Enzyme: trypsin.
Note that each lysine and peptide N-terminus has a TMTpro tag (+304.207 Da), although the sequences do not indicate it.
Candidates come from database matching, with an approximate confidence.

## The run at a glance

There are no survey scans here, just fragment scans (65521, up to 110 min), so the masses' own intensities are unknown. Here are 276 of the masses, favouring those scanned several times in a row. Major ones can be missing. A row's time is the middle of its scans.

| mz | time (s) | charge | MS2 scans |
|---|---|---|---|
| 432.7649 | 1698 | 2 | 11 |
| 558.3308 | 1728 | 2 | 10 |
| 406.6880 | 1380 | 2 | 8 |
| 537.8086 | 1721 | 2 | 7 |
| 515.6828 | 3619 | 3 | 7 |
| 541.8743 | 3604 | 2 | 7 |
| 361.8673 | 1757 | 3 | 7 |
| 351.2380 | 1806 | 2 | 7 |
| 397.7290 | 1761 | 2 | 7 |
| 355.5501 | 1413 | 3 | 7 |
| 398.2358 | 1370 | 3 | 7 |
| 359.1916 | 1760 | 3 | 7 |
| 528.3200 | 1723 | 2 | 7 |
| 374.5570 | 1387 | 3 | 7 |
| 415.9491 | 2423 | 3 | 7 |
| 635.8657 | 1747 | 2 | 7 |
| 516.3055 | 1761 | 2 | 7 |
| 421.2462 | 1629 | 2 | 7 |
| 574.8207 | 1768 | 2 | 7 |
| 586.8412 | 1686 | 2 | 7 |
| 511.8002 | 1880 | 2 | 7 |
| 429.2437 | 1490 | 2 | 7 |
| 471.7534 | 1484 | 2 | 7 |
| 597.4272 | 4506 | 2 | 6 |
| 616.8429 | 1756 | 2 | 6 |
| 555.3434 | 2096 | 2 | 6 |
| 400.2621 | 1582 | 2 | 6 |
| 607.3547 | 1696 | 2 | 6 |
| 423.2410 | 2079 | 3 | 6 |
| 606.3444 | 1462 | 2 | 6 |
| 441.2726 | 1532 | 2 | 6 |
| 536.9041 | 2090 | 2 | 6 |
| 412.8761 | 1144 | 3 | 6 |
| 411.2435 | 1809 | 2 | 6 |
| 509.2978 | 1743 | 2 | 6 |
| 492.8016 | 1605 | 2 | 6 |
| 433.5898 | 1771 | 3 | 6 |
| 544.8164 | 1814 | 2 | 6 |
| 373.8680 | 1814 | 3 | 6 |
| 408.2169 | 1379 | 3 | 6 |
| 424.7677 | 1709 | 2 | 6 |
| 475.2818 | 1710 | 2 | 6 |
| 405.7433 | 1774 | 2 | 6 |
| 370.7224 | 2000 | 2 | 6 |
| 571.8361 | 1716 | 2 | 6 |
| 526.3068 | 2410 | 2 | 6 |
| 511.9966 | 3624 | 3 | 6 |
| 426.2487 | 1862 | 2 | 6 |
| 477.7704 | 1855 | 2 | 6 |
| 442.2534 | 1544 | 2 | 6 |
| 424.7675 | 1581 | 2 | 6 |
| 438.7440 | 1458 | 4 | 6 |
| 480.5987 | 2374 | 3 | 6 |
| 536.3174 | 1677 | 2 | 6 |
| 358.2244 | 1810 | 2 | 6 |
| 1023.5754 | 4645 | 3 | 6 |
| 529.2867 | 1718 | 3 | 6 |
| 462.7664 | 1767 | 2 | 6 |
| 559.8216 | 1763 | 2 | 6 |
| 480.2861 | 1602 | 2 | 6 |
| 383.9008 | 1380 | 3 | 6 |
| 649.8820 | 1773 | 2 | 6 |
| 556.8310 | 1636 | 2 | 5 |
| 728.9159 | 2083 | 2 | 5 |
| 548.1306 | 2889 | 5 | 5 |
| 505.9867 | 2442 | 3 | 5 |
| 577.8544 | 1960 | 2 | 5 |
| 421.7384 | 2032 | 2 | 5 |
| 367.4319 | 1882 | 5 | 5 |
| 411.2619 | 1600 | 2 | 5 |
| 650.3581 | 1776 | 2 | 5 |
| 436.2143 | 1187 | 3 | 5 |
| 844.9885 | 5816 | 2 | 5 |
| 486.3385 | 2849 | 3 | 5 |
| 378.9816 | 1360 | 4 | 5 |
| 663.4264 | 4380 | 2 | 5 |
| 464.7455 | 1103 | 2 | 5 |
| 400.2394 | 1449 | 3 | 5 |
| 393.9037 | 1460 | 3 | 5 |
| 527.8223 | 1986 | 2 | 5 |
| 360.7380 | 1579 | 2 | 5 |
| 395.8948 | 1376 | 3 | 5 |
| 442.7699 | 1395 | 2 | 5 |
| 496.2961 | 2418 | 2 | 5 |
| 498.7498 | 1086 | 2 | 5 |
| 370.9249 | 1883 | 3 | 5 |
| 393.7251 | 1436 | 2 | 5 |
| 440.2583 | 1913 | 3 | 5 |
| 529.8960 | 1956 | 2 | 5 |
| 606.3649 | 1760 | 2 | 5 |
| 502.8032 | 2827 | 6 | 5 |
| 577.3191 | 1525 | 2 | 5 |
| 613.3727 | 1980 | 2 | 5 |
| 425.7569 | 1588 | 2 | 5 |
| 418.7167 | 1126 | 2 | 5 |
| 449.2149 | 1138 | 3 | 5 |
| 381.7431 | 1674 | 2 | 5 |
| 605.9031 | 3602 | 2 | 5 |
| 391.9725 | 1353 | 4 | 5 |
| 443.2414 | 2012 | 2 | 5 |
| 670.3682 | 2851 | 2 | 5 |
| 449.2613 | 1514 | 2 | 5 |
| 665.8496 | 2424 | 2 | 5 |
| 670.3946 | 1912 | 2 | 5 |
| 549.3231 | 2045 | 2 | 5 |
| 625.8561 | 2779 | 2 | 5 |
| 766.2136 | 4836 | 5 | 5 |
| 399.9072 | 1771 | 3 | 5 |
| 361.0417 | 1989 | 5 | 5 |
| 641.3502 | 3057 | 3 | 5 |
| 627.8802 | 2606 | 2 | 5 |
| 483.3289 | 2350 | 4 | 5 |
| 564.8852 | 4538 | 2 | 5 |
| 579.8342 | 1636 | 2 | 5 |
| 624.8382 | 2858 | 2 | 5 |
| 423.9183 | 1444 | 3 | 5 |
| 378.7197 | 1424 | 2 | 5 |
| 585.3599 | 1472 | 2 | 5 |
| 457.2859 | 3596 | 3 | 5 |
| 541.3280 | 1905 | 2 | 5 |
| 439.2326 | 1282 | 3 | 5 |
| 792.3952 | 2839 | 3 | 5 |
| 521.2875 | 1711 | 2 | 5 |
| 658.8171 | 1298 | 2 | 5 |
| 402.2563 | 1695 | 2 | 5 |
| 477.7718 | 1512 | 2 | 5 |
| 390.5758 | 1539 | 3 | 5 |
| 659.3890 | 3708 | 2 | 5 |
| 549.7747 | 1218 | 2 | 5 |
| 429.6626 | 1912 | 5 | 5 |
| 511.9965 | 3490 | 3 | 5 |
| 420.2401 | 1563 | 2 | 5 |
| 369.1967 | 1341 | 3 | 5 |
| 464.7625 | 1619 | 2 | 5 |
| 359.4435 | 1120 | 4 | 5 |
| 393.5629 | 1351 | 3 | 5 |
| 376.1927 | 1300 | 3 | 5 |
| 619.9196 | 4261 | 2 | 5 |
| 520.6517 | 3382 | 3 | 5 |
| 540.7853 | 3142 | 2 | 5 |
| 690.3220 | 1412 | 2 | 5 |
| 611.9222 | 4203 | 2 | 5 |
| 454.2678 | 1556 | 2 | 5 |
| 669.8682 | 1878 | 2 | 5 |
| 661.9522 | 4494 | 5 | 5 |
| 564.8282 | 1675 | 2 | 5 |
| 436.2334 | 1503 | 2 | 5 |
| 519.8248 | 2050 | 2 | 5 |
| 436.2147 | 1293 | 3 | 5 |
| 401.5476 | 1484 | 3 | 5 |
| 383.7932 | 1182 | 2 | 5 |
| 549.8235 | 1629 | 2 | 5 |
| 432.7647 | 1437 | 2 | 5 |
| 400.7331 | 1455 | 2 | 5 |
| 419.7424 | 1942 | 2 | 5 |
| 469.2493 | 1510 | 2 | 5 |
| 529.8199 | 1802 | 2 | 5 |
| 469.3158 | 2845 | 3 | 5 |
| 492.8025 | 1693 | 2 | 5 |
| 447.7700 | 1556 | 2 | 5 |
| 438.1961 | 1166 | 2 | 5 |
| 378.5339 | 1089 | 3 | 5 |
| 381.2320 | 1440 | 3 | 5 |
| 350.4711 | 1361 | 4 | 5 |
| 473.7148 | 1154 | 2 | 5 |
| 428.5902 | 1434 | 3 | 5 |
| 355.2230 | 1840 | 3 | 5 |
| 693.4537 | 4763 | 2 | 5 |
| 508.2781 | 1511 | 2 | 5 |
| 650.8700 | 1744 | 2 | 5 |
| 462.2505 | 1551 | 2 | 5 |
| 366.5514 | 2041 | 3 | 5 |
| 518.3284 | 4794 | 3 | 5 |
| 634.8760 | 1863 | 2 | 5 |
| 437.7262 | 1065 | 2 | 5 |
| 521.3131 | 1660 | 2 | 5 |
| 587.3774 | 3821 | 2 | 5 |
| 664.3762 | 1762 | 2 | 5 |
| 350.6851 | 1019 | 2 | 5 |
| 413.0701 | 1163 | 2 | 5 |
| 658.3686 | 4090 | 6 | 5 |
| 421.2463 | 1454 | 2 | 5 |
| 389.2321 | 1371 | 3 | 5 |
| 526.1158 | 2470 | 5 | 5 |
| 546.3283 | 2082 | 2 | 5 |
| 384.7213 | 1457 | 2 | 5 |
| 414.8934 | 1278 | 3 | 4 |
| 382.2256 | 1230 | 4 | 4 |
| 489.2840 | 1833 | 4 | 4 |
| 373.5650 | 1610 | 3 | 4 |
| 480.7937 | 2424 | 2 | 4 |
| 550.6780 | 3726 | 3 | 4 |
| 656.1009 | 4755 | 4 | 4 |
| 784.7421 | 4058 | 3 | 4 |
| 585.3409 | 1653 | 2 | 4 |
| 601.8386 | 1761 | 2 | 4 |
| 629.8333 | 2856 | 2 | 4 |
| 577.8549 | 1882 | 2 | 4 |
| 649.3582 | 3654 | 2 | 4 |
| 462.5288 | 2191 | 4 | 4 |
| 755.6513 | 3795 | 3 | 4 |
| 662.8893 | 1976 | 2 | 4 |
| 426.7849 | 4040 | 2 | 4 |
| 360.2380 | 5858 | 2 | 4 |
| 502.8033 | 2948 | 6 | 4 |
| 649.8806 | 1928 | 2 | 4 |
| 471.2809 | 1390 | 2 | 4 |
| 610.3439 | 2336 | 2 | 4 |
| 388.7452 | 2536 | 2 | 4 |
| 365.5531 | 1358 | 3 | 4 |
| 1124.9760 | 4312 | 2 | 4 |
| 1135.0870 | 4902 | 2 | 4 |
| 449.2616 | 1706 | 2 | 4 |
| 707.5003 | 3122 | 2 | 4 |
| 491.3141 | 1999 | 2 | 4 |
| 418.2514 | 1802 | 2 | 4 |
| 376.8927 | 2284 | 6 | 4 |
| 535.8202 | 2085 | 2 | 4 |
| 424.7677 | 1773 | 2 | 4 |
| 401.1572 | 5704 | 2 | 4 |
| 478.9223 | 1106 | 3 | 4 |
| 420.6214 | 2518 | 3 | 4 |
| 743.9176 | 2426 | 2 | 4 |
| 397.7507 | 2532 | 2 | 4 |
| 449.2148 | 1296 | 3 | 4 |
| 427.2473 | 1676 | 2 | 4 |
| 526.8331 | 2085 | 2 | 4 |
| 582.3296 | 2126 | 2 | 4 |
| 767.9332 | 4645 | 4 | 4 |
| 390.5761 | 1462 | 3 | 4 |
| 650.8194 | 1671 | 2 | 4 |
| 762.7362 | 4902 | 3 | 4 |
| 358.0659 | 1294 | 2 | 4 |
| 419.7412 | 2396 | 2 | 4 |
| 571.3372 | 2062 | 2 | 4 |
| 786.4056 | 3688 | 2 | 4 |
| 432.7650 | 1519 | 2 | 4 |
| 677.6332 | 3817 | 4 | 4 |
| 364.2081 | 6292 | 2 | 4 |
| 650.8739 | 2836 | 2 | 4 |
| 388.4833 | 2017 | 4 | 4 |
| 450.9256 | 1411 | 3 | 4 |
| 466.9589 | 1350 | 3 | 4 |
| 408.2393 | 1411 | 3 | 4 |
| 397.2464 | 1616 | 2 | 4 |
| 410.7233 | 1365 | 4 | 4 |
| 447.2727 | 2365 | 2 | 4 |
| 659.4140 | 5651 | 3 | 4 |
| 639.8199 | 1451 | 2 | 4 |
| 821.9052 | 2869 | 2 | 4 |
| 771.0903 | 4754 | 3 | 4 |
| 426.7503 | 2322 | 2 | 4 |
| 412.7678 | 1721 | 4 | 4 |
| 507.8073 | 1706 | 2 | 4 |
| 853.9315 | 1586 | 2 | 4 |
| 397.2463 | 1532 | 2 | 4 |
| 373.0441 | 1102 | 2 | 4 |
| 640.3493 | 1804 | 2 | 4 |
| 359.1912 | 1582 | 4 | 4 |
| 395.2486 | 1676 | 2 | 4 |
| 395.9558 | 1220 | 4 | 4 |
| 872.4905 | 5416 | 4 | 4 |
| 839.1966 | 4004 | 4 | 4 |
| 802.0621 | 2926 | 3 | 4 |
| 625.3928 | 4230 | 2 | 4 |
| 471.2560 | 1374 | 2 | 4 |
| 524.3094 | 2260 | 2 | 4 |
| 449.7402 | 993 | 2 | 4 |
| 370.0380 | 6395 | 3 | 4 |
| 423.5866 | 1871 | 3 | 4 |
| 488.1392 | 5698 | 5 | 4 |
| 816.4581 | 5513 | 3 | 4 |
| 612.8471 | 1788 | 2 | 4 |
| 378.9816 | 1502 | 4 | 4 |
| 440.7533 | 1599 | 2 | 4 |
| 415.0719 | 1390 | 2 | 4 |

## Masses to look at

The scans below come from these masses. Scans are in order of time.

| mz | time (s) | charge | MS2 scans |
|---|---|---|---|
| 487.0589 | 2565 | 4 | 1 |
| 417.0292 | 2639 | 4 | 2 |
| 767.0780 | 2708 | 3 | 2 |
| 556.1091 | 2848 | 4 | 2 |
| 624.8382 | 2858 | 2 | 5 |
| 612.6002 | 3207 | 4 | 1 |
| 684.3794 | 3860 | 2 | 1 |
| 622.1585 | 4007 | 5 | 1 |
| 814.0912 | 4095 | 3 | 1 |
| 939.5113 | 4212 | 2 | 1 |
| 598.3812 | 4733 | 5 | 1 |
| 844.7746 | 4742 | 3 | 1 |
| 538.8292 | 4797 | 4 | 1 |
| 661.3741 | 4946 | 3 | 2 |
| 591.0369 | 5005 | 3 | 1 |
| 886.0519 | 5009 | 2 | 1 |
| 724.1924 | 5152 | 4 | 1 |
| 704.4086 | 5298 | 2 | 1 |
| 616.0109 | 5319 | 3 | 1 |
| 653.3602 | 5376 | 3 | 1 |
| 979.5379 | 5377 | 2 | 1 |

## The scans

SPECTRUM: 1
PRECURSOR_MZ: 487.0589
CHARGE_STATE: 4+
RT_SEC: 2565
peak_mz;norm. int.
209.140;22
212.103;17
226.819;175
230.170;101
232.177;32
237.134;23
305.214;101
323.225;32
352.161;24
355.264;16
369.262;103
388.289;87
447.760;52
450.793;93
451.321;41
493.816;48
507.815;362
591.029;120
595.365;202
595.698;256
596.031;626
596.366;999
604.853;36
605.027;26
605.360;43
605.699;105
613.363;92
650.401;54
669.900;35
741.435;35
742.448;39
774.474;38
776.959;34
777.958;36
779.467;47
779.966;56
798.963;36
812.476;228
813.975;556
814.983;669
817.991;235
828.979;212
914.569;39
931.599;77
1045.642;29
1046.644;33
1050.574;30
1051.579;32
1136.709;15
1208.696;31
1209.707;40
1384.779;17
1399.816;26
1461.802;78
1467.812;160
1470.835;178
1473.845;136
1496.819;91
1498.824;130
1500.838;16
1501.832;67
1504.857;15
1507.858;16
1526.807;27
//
Ion assignments: 931.599 [y5] | 1045.642 [y6 +N] | 1208.696 [y7 +Y] | 604.853 [y7++] | 369.262 [b1++ +K] | 450.793 [b2++ +Y] | 507.815 [b3++ +N] | 613.363 [b5++ +PN] | 669.900 [b6++ +L] | 914.569 [y5-NH3] | 305.214 [intact tag] | 605.360 [y7++ 13C] | 1046.644 [y6 13C] | 1209.707 [y7 13C]
Sequences that fit:
1) KYNPNLKR: 90%

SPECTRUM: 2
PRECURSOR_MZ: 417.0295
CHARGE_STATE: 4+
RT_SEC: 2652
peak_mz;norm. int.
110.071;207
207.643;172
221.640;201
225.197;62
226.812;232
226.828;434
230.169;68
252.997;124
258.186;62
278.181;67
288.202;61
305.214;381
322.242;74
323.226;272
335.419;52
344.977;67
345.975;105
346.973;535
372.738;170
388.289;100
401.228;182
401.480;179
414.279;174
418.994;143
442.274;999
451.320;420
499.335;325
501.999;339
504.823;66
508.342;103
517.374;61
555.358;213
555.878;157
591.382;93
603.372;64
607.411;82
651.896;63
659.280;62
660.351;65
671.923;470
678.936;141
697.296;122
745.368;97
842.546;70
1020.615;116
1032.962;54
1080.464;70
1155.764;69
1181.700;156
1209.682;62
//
Ion assignments: none
Sequences that fit: no confident match

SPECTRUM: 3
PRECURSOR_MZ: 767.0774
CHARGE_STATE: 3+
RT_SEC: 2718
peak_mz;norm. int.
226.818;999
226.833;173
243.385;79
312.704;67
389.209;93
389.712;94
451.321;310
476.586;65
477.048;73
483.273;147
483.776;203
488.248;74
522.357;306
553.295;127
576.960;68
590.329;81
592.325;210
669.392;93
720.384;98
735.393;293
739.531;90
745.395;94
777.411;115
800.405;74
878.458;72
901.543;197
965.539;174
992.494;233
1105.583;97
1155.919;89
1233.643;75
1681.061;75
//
Ion assignments: 451.321 [y1 +K] | 522.357 [y2 +A] | 669.392 [y3 +M[Oxidation]] | 965.539 [y6 +PAQ] | 483.273 [y6++] | 592.325 [b3 +TAD] | 720.384 [b4 +Q] | 777.411 [b5 +G] | 878.458 [b6 +T] | 992.494 [b7 +N] | 1105.583 [b8 +I] | 1233.643 [b9 +Q] | 901.543 [y6-CH4SO]
Sequences that fit:
1) TADQGTNIQTPAQM[Oxidation]AK: 99%

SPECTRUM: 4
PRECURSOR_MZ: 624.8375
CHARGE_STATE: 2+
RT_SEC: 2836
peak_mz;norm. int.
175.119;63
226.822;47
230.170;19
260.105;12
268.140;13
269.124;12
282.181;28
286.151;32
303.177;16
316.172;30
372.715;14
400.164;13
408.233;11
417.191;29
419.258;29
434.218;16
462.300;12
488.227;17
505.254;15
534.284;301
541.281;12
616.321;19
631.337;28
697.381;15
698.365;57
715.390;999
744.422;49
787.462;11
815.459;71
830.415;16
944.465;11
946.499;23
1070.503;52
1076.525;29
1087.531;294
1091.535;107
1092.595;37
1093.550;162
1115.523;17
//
Ion assignments: 175.119 [y1 +R] | 303.177 [y2 +Q] | 434.218 [y3 +M] | 505.254 [y4 +A] | 715.390 [y6 +PL] | 830.415 [y7 +D] | 419.258 [b1 +N] | 534.284 [b2 +D] | 631.337 [b3 +P] | 744.422 [b4 +L] | 815.459 [b5 +A] | 946.499 [b6 +M] | 286.151 [y2-NH3] | 417.191 [y3-NH3] | 488.227 [y4-NH3] | 698.365 [y6-NH3] | 787.462 [a5] | 616.321 [precursor-NH3++] | 260.105 [MQ internal] | 282.181 [PLA internal] | 541.281 [PLAMQ internal]
Sequences that fit:
1) NDPLAMQR: 99%

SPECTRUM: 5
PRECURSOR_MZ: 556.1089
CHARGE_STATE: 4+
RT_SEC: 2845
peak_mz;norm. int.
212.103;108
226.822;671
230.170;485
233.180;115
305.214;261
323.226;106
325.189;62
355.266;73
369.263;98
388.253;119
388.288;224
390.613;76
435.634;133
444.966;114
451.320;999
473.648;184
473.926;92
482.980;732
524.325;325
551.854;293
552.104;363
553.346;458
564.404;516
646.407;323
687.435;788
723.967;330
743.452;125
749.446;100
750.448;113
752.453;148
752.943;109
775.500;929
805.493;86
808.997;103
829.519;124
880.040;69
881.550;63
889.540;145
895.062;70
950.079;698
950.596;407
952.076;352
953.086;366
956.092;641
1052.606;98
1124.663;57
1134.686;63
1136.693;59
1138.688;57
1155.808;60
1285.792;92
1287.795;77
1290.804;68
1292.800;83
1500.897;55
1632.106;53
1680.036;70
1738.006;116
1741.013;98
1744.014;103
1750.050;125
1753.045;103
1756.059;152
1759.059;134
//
Ion assignments: 451.320 [y1 +K] | 564.404 [y2 +L] | 775.500 [y4 +PN] | 388.253 [y4++] | 889.540 [y5 +N] | 1052.606 [y6 +Y] | 369.263 [b1++ +K] | 390.613 [b2+++ +K] | 444.966 [b3+++ +Y] | 723.967 [b4++ +N] | 482.980 [b4+++] | 829.519 [b6++ +PN] | 553.346 [b6+++] | 551.854 [precursor-NH3++++] | 325.189 [PNL internal] | 305.214 [intact tag] | 552.104 [precursor-NH3++++ 13C]
Sequences that fit:
1) KKYNPNLK: 98%

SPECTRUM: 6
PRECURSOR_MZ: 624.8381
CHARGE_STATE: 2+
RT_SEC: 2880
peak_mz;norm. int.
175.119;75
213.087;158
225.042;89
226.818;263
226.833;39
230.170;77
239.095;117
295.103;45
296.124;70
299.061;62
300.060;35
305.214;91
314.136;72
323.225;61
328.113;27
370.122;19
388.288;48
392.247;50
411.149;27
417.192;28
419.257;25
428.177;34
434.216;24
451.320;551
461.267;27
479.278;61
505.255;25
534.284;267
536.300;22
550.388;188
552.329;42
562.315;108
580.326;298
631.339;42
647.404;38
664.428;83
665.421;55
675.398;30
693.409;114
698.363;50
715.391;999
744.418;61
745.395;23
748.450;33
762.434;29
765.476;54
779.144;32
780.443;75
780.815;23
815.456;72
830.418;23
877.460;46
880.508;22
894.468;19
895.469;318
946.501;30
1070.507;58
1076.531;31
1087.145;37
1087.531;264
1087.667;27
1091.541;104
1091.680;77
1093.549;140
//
The same precursor as scan 4. Recurring here: that scan's b4, b5, b6, y1, y3, y4, y6 and y7.
Ion assignments: 175.119 [y1 +R] | 434.216 [y3 +MQ] | 505.255 [y4 +A] | 715.391 [y6 +PL] | 830.418 [y7 +D] | 419.257 [b1 +N] | 534.284 [b2 +D] | 631.339 [b3 +P] | 744.418 [b4 +L] | 815.456 [b5 +A] | 946.501 [b6 +M] | 417.192 [y3-NH3] | 698.363 [y6-NH3] | 305.214 [intact tag]
Sequences that fit:
1) NDPLAMQR: 99%

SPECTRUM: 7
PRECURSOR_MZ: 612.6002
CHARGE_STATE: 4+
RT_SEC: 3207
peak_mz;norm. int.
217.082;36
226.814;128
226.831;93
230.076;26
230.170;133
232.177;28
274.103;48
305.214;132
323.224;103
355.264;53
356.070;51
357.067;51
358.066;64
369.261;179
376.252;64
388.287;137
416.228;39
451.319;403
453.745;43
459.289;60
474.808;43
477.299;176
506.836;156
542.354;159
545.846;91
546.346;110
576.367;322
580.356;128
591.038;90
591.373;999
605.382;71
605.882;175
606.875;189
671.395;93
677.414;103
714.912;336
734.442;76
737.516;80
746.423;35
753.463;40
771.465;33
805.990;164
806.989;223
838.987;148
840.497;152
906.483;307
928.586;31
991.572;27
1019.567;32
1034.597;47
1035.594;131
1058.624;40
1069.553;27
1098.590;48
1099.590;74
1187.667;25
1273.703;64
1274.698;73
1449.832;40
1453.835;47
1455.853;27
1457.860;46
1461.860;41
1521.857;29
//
Ion assignments: 451.319 [y1 +K] | 580.356 [y2 +E] | 506.836 [y3++ +K] | 542.354 [y4++ +A] | 606.875 [y5++ +E] | 671.395 [y6++ +Q[Deamidated]] | 714.912 [y7++ +S] | 376.252 [b1 +A] | 477.299 [b2 +T] | 576.367 [b3 +V] | 677.414 [b4 +T] | 734.442 [b5 +G] | 906.483 [b7 +DG] | 1019.567 [b8 +L] | 459.289 [b2-H2O] | 991.572 [a8] | 230.076 [GDG internal] | 274.103 [TGD internal] | 305.214 [intact tag]
Sequences that fit:
1) ATVTGDGLSQ[Deamidated]EAKEK: 99%

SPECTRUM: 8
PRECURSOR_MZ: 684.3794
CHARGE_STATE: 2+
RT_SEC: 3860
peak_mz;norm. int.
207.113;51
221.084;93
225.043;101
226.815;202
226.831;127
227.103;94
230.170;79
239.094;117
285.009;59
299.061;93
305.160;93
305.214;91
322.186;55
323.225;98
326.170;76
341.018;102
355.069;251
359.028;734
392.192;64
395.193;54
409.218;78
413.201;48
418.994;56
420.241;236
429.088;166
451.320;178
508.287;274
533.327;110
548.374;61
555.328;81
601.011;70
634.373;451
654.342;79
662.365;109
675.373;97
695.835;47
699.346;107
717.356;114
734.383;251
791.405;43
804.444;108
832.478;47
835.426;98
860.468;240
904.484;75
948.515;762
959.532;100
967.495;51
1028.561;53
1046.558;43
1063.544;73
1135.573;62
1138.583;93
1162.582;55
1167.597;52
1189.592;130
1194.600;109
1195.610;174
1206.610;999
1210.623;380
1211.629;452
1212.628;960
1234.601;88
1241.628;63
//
Ion assignments: 322.186 [y2 +FR] | 409.218 [y3 +S] | 508.287 [y4 +V] | 734.383 [y6 +PE] | 835.426 [y7 +T] | 948.515 [y8 +L] | 420.241 [b1 +D] | 533.327 [b2 +L] | 634.373 [b3 +T] | 860.468 [b5 +PE] | 959.532 [b6 +V] | 1046.558 [b7 +S] | 305.160 [y2-NH3] | 392.192 [y3-NH3] | 717.356 [y6-NH3] | 1028.561 [b7-H2O] | 832.478 [a5] | 675.373 [precursor-H2O++] | 326.170 [PEV internal] | 413.201 [PEVS internal] | 305.214 [intact tag]
Sequences that fit:
1) DLTPEVSFR: 99%

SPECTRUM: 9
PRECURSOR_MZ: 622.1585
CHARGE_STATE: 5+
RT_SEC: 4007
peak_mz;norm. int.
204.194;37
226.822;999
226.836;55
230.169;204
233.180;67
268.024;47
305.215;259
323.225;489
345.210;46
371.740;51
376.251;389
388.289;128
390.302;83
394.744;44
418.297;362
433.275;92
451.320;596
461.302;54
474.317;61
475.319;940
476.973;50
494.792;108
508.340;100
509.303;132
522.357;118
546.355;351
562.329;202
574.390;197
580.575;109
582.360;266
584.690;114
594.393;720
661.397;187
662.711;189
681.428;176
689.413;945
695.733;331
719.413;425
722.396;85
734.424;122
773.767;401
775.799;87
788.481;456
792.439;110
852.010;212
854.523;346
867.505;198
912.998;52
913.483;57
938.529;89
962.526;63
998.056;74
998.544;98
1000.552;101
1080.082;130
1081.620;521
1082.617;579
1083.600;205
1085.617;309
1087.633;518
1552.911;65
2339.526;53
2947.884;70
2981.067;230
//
Ion assignments: none
Sequences that fit: no confident match

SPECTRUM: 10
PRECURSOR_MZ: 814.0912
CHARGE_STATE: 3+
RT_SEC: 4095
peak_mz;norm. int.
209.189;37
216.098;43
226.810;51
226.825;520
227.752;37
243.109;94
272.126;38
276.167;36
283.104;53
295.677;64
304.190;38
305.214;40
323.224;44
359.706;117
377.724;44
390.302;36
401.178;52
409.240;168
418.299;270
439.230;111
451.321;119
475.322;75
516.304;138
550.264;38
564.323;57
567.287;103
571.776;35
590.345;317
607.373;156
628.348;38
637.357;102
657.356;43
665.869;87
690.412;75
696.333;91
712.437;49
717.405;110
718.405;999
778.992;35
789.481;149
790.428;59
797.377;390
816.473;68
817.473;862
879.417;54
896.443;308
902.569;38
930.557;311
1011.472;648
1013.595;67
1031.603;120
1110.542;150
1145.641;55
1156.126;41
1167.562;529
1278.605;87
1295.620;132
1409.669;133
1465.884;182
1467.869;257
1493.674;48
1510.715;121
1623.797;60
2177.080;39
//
Ion assignments: 276.167 [y2 +TR] | 439.230 [y3 +Y] | 567.287 [y4 +Q] | 696.333 [y5 +E] | 797.377 [y6 +T] | 896.443 [y7 +V] | 1011.472 [y8 +D] | 1110.542 [y9 +V] | 1167.562 [y10 +G] | 1295.620 [y11 +Q] | 1409.669 [y12 +N] | 1510.715 [y13 +T] | 1623.797 [y14 +L] | 418.299 [b1 +I] | 475.322 [b2 +G] | 590.345 [b3 +D] | 718.405 [b4 +Q] | 817.473 [b5 +V] | 930.557 [b6 +L] | 1031.603 [b7 +T] | 1145.641 [b8 +N] | 550.264 [y4-NH3] | 879.417 [y7-NH3] | 1278.605 [y11-NH3] | 1493.674 [y13-NH3] | 1013.595 [b7-H2O] | 390.302 [a1] | 690.412 [a4] | 789.481 [a5] | 216.098 [TN internal] | 243.109 [NQ internal] | 272.126 [GVD internal] | 401.178 [TNQG internal] | 305.214 [intact tag]
Sequences that fit:
1) IGDQVLTNQGVDVTEQYTR: 99%

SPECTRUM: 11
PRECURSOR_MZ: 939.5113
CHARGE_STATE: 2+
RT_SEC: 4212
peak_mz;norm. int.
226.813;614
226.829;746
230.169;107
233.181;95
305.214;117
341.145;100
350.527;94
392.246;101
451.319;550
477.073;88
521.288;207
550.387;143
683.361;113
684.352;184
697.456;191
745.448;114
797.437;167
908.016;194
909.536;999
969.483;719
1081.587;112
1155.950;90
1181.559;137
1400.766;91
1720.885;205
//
Ion assignments: 451.319 [y1 +K] | 550.387 [y2 +V] | 697.456 [y3 +F] | 909.536 [y5 +PD] | 1081.587 [y7 +GD] | 392.246 [b1 +S] | 521.288 [b2 +E] | 684.352 [b3 +Y] | 797.437 [b4 +L] | 969.483 [b6 +GD] | 1181.559 [b8 +PD] | 305.214 [intact tag]
Sequences that fit:
1) SEYLGDPDFVK: 99%

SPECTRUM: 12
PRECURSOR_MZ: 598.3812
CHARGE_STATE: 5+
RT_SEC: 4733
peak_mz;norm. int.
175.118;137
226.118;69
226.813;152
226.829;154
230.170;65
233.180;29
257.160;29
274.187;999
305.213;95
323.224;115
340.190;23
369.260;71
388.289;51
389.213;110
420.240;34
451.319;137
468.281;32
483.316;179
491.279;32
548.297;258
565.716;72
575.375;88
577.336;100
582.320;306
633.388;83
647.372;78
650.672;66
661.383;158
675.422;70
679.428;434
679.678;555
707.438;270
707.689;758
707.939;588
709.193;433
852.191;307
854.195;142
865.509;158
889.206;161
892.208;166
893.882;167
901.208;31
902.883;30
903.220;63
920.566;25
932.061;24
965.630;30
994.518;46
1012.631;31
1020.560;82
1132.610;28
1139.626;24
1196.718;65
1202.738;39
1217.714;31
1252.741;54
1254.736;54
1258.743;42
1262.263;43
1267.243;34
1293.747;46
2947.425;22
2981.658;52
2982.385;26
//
Ion assignments: 175.118 [y1 +R] | 274.187 [y2 +V] | 389.213 [y3 +D] | 1293.747 [y8] | 647.372 [y8++] | 369.260 [b1++ +K] | 965.630 [b3 +ID] | 483.316 [b3++] | 575.375 [b5++ +AI] | 565.716 [b7+++ +IK] | 257.160 [y2-NH3] | 1020.560 [PFKLDD internal] | 305.213 [intact tag]
Sequences that fit:
1) KIDAIIKPFKLDDVR: 99%

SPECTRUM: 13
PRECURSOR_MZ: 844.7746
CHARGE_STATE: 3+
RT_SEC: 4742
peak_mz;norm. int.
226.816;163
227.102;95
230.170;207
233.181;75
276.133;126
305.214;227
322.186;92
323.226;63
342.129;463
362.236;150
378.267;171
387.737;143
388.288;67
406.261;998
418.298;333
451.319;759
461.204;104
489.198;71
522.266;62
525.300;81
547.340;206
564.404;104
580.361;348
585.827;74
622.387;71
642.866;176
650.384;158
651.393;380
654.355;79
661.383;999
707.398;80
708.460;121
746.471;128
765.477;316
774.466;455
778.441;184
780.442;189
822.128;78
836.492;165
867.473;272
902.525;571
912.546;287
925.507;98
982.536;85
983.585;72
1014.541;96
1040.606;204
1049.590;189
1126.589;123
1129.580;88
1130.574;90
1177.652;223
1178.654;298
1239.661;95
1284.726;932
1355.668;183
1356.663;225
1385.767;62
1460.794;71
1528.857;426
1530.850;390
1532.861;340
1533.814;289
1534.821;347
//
Ion assignments: 451.319 [y1 +K] | 580.361 [y2 +E] | 651.393 [y3 +A] | 780.442 [y4 +E] | 867.473 [y5 +S] | 1014.541 [y6 +F] | 1355.668 [y9 +PED] | 418.298 [b1 +I] | 547.340 [b2 +E] | 661.383 [b3 +N] | 774.466 [b4 +I] | 902.525 [b5 +Q] | 1049.590 [b6 +F] | 1177.652 [b7 +Q] | 746.471 [a4] | 342.129 [PED internal] | 489.198 [PEDF internal] | 305.214 [intact tag] | 1178.654 [b7 13C] | 1356.663 [y9 13C]
Sequences that fit:
1) IENIQFQPEDFSEAEK: 99%
Apparently also in the isolation window: TPFGAFGGSLK [z=2] - 564.404 [y2] | 650.384 [b3] | 708.460 [y4] | 765.477 [y5] | 778.441 [b5] | 912.546 [y6] | 925.507 [b6] | 982.536 [b7] | 983.585 [y7] | 1040.606 [y8] | 1126.589 [b9] | 1239.661 [b10] | 1284.726 [y10]

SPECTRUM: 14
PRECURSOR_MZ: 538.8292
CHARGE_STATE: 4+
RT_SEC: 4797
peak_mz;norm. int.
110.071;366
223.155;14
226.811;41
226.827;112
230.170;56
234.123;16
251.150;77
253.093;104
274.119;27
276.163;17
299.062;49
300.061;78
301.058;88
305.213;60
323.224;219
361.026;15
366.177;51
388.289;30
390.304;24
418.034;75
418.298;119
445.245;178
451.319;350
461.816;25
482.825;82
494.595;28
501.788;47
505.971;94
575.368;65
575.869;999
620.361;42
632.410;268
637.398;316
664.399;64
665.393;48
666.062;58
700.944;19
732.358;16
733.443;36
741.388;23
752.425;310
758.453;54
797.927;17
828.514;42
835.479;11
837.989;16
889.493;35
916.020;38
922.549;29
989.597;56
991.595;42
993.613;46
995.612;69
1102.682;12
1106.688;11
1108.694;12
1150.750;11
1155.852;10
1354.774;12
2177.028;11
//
Ion assignments: none
Sequences that fit: no confident match

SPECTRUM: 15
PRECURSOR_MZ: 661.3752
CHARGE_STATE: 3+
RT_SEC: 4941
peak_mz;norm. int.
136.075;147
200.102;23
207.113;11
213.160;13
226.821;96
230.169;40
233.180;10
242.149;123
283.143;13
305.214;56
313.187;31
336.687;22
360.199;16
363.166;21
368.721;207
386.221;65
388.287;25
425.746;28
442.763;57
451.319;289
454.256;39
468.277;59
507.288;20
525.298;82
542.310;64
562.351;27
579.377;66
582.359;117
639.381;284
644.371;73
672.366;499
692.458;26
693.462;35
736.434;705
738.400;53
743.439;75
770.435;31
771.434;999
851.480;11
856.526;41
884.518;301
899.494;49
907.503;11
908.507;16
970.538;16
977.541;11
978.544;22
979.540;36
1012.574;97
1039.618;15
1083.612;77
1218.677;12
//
Ion assignments: 451.319 [y1 +K] | 582.359 [y2 +M] | 639.381 [y3 +G] | 736.434 [y4 +P] | 368.721 [y4++] | 899.494 [y5 +Y] | 970.538 [y6 +A] | 468.277 [b1 +Y] | 525.298 [b2 +G] | 672.366 [b3 +F] | 771.434 [b4 +V] | 884.518 [b5 +I] | 1012.574 [b6 +Q] | 1083.612 [b7 +A] | 507.288 [b2-H2O] | 644.371 [a3] | 743.439 [a4] | 856.526 [a5] | 200.102 [QA internal] | 213.160 [VI internal] | 242.149 [IQ internal] | 313.187 [IQA internal] | 363.166 [QAY internal] | 136.075 [Y immonium] | 305.214 [intact tag]
Sequences that fit:
1) YGFVIQAYPGMK: 99%

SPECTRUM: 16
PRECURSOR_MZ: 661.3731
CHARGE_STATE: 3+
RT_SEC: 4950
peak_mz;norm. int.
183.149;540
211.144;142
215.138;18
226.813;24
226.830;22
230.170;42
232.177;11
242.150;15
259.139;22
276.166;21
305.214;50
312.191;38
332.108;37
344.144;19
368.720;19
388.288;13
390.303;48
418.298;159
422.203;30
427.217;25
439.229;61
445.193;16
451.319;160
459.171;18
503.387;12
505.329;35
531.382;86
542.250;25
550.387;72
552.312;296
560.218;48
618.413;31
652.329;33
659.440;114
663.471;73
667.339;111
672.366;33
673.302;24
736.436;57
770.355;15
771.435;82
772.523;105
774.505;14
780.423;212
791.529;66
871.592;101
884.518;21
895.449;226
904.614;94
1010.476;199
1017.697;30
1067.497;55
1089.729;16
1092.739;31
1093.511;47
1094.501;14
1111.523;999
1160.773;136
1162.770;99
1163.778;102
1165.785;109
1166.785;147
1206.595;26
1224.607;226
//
Same precursor as scan 15 and at about the same time. Shared peaks include that scan's b3, b4, b5, y1, y4 and y4++.
Ion assignments: 451.319 [y1 +K] | 736.436 [y4 +PGM] | 368.720 [y4++] | 672.366 [b3 +YGF] | 771.435 [b4 +V] | 884.518 [b5 +I] | 305.214 [intact tag]
Sequences that fit:
1) YGFVIQAYPGMK: 90%

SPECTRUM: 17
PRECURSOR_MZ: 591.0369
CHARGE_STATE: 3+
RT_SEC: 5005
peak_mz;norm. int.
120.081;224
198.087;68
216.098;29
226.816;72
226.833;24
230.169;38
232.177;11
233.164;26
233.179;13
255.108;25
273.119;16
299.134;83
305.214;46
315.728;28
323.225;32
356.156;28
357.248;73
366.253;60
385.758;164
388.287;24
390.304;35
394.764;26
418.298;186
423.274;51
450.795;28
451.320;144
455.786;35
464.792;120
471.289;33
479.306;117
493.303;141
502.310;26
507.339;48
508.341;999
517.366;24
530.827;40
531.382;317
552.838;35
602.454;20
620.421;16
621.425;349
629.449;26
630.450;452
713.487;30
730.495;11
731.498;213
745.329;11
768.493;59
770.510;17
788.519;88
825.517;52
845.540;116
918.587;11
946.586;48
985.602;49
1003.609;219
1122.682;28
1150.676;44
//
Ion assignments: 451.320 [y1 +K] | 508.341 [y2 +G] | 621.425 [y3 +L] | 768.493 [y4 +F] | 825.517 [y5 +G] | 418.298 [b1 +I] | 531.382 [b2 +L] | 630.450 [b3 +V] | 731.498 [b4 +T] | 788.519 [b5 +G] | 845.540 [b6 +G] | 946.586 [b7 +T] | 1003.609 [b8 +G] | 1150.676 [b9 +F] | 713.487 [b4-H2O] | 770.510 [b5-H2O] | 985.602 [b8-H2O] | 390.304 [a1] | 602.454 [a3] | 918.587 [a7] | 1122.682 [a9] | 198.087 [TGG-H2O internal] | 216.098 [TGG internal] | 273.119 [GGTG internal] | 120.081 [F immonium] | 305.214 [intact tag]
Sequences that fit:
1) ILVTGGTGFLGK: 99%

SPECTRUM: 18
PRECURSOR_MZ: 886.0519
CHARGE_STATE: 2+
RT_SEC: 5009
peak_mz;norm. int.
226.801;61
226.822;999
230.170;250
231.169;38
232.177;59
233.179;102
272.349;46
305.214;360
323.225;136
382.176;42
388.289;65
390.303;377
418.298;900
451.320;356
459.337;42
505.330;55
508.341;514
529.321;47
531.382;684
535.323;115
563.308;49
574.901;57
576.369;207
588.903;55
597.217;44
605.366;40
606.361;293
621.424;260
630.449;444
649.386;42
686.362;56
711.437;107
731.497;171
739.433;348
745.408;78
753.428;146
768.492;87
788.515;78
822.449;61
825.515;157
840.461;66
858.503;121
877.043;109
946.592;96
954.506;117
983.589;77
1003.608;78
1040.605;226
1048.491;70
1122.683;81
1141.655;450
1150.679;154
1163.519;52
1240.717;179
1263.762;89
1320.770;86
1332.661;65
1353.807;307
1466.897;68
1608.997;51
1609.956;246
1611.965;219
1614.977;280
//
The same neutral mass as scan 17, in a different charge state and at about the same time. Shared peaks include that scan's b7, b8, b9, y1, y2, y3, y4 and y5.
Ion assignments: 451.320 [y1 +K] | 508.341 [y2 +G] | 621.424 [y3 +L] | 768.492 [y4 +F] | 825.515 [y5 +G] | 983.589 [y7 +GT] | 1040.605 [y8 +G] | 1141.655 [y9 +T] | 1240.717 [y10 +V] | 1353.807 [y11 +L] | 418.298 [b1 +I] | 531.382 [b2 +L] | 630.449 [b3 +V] | 731.497 [b4 +T] | 788.515 [b5 +G] | 946.592 [b7 +GT] | 1003.608 [b8 +G] | 1150.679 [b9 +F] | 1263.762 [b10 +L] | 390.303 [a1] | 1122.683 [a9] | 877.043 [precursor-H2O++] | 305.214 [intact tag]
Sequences that fit:
1) ILVTGGTGFLGK: 99%

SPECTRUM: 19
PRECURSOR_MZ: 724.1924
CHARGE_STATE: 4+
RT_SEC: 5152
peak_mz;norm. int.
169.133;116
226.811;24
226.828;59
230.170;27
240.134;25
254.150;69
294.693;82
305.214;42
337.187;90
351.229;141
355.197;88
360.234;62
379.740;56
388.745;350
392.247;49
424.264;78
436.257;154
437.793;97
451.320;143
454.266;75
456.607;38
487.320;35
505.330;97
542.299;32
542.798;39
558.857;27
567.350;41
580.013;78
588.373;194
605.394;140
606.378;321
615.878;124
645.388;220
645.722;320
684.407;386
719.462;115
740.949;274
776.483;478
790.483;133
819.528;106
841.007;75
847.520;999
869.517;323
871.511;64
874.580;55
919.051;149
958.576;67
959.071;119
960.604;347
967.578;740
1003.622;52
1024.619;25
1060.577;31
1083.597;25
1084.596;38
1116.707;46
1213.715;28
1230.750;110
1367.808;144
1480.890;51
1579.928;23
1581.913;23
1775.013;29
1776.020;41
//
Ion assignments: 451.320 [y1 +K] | 605.394 [y3 +PG] | 874.580 [y5 +LR] | 437.793 [y5++] | 1003.622 [y6 +E] | 1116.707 [y7 +I] | 558.857 [y7++] | 1230.750 [y8 +N] | 615.878 [y8++] | 1367.808 [y9 +H] | 684.407 [y9++] | 456.607 [y9+++] | 1480.890 [y10 +I] | 740.949 [y10++] | 790.483 [y11++ +V] | 841.007 [y12++ +T] | 869.517 [y13++ +G] | 580.013 [y13+++] | 919.051 [y14++ +V] | 967.578 [y15++ +P] | 645.388 [y15+++] | 392.247 [b1 +S] | 505.330 [b2 +L] | 606.378 [b3 +T] | 719.462 [b4 +L] | 776.483 [b5 +G] | 847.520 [b6 +A] | 960.604 [b7 +I] | 1213.715 [y8-NH3] | 958.576 [y15-H2O++] | 959.071 [y15-NH3++] | 487.320 [b2-H2O] | 588.373 [b3-H2O] | 819.528 [a6] | 254.150 [PVG internal] | 355.197 [PVGT internal] | 424.264 [LRPG internal] | 454.266 [PVGTV internal] | 567.350 [PVGTVI internal] | 305.214 [intact tag] | 645.722 [y15+++ 13C]
Sequences that fit:
1) SLTLGAIPVGTVIHNIELRPGK: 99%

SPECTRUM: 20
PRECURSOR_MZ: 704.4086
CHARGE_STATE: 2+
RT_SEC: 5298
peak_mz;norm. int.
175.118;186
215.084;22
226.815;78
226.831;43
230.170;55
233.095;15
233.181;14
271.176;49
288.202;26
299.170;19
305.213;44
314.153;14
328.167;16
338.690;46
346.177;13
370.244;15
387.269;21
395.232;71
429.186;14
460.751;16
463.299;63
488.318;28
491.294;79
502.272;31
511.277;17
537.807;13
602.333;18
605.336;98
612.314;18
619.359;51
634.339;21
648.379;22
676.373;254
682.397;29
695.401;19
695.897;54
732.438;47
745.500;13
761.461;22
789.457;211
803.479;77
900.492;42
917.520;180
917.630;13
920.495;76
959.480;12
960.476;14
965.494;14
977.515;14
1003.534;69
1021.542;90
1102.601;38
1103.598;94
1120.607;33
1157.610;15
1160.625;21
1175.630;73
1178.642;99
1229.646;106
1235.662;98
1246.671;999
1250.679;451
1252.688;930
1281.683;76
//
Ion assignments: 175.118 [y1 +R] | 288.202 [y2 +L] | 387.269 [y3 +V] | 488.318 [y4 +T] | 619.359 [y5 +M] | 732.438 [y6 +I] | 803.479 [y7 +A] | 917.520 [y8 +N] | 491.294 [b1 +W] | 605.336 [b2 +N] | 676.373 [b3 +A] | 789.457 [b4 +I] | 920.495 [b5 +M] | 1021.542 [b6 +T] | 1120.607 [b7 +V] | 271.176 [y2-NH3] | 370.244 [y3-NH3] | 602.333 [y5-NH3] | 900.492 [y8-NH3] | 1003.534 [b6-H2O] | 1102.601 [b7-H2O] | 463.299 [a1] | 648.379 [a3] | 761.461 [a4] | 695.401 [precursor-H2O++] | 695.897 [precursor-NH3++] | 299.170 [NAI internal] | 328.167 [IMT-H2O internal] | 346.177 [IMT internal] | 305.213 [intact tag]
Sequences that fit:
1) WNAIMTVLR: 99%

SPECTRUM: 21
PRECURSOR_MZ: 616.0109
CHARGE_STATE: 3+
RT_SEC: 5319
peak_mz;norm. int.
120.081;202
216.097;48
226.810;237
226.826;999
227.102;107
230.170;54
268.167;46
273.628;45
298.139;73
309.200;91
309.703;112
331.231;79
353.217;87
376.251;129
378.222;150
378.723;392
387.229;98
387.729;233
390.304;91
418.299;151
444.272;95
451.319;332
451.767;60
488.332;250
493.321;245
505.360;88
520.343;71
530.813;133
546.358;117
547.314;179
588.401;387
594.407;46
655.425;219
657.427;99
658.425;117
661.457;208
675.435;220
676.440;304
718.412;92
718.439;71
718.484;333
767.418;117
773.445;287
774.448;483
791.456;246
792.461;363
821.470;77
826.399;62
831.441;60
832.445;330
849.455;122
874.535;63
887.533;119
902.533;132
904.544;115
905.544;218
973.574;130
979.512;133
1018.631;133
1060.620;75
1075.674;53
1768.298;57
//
Ion assignments: none
Sequences that fit: unassigned

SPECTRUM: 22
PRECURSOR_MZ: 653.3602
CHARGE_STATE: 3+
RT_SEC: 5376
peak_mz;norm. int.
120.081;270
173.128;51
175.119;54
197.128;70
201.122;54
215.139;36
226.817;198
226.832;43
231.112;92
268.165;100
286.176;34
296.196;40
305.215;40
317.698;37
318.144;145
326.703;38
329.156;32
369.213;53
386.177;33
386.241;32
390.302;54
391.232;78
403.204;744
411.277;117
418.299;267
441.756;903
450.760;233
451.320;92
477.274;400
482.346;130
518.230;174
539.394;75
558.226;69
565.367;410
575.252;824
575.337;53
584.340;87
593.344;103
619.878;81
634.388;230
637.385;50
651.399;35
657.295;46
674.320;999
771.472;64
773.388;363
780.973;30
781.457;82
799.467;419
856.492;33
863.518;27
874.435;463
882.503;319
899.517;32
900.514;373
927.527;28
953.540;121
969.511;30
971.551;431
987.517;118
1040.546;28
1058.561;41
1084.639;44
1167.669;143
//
Ion assignments: 175.119 [y1 +R] | 403.204 [y4 +GNG] | 518.230 [y5 +D] | 575.252 [y6 +G] | 674.320 [y7 +V] | 773.388 [y8 +V] | 874.435 [y9 +T] | 987.517 [y10 +L] | 1058.561 [y11 +A] | 418.299 [b1 +I] | 565.367 [b2 +F] | 799.467 [b4 +SF] | 900.514 [b5 +T] | 971.551 [b6 +A] | 1084.639 [b7 +L] | 329.156 [y3-NH3] | 386.177 [y4-NH3] | 558.226 [y6-NH3] | 657.295 [y7-NH3] | 969.511 [y10-H2O] | 1040.546 [y11-H2O] | 634.388 [b3-H2O] | 781.457 [b4-H2O] | 882.503 [b5-H2O] | 953.540 [b6-H2O] | 1167.669 [b8-H2O] | 390.302 [a1] | 771.472 [a4] | 173.128 [TV-CO internal] | 197.128 [LT-H2O internal] | 201.122 [TV internal] | 215.139 [LT internal] | 268.165 [TAL-H2O internal] | 286.176 [TAL internal] | 120.081 [F immonium] | 305.215 [intact tag]
Sequences that fit:
1) IFSFTALTVVGDGNGR: 99%

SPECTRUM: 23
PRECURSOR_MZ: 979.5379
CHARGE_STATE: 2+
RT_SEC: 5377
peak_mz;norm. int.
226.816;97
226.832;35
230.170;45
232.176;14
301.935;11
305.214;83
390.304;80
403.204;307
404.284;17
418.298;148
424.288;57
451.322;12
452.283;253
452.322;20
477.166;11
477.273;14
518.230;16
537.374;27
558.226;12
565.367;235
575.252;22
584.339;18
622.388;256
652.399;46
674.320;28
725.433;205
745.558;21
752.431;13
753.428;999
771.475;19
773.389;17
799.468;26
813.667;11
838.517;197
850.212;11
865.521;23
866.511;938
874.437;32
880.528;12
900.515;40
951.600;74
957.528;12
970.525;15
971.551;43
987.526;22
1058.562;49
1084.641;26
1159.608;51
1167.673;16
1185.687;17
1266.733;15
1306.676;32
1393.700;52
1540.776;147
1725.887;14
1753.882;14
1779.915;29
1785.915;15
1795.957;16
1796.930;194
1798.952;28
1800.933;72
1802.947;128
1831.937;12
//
Same neutral mass as scan 22, at another charge and at about the same time. Recurring here: that scan's y4, y5, y6, y7, y8, y9, y10 and y11.
Ion assignments: 403.204 [y4] | 518.230 [y5 +D] | 575.252 [y6 +G] | 674.320 [y7 +V] | 773.389 [y8 +V] | 874.437 [y9 +T] | 987.526 [y10 +L] | 1058.562 [y11 +A] | 1159.608 [y12 +T] | 1306.676 [y13 +F] | 1393.700 [y14 +S] | 1540.776 [y15 +F] | 418.298 [b1 +I] | 565.367 [b2 +F] | 652.399 [b3 +S] | 799.468 [b4 +F] | 900.515 [b5 +T] | 971.551 [b6 +A] | 1084.641 [b7 +L] | 1185.687 [b8 +T] | 558.226 [y6-NH3] | 1167.673 [b8-H2O] | 1266.733 [b9-H2O] | 390.304 [a1] | 537.374 [a2] | 771.475 [a4] | 970.525 [precursor-H2O++] | 305.214 [intact tag]
Sequences that fit:
1) IFSFTALTVVGDGNGR: 99%

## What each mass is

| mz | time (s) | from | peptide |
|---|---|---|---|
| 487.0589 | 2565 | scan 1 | KYNPNLKR |
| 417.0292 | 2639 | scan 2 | unassigned |
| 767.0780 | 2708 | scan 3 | TADQGTNIQTPAQM[Oxidation]AK |
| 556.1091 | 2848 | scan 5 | KKYNPNLK |
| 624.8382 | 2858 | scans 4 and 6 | NDPLAMQR |
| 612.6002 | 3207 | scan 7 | ATVTGDGLSQ[Deamidated]EAKEK |
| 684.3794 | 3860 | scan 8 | DLTPEVSFR |
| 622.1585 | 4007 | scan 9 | unassigned |
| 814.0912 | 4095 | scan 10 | IGDQVLTNQGVDVTEQYTR |
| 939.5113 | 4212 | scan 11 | SEYLGDPDFVK |
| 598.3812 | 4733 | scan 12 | KIDAIIKPFKLDDVR |
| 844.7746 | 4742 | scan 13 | IENIQFQPEDFSEAEK |
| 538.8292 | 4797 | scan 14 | unassigned |
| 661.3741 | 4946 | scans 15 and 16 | YGFVIQAYPGMK |
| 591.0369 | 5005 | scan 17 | ILVTGGTGFLGK |
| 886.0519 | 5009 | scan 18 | ILVTGGTGFLGK |
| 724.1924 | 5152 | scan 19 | SLTLGAIPVGTVIHNIELRPGK |
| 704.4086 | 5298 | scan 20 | WNAIMTVLR |
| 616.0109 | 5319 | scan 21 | unassigned |
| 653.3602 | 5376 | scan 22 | IFSFTALTVVGDGNGR |
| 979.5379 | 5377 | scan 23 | IFSFTALTVVGDGNGR |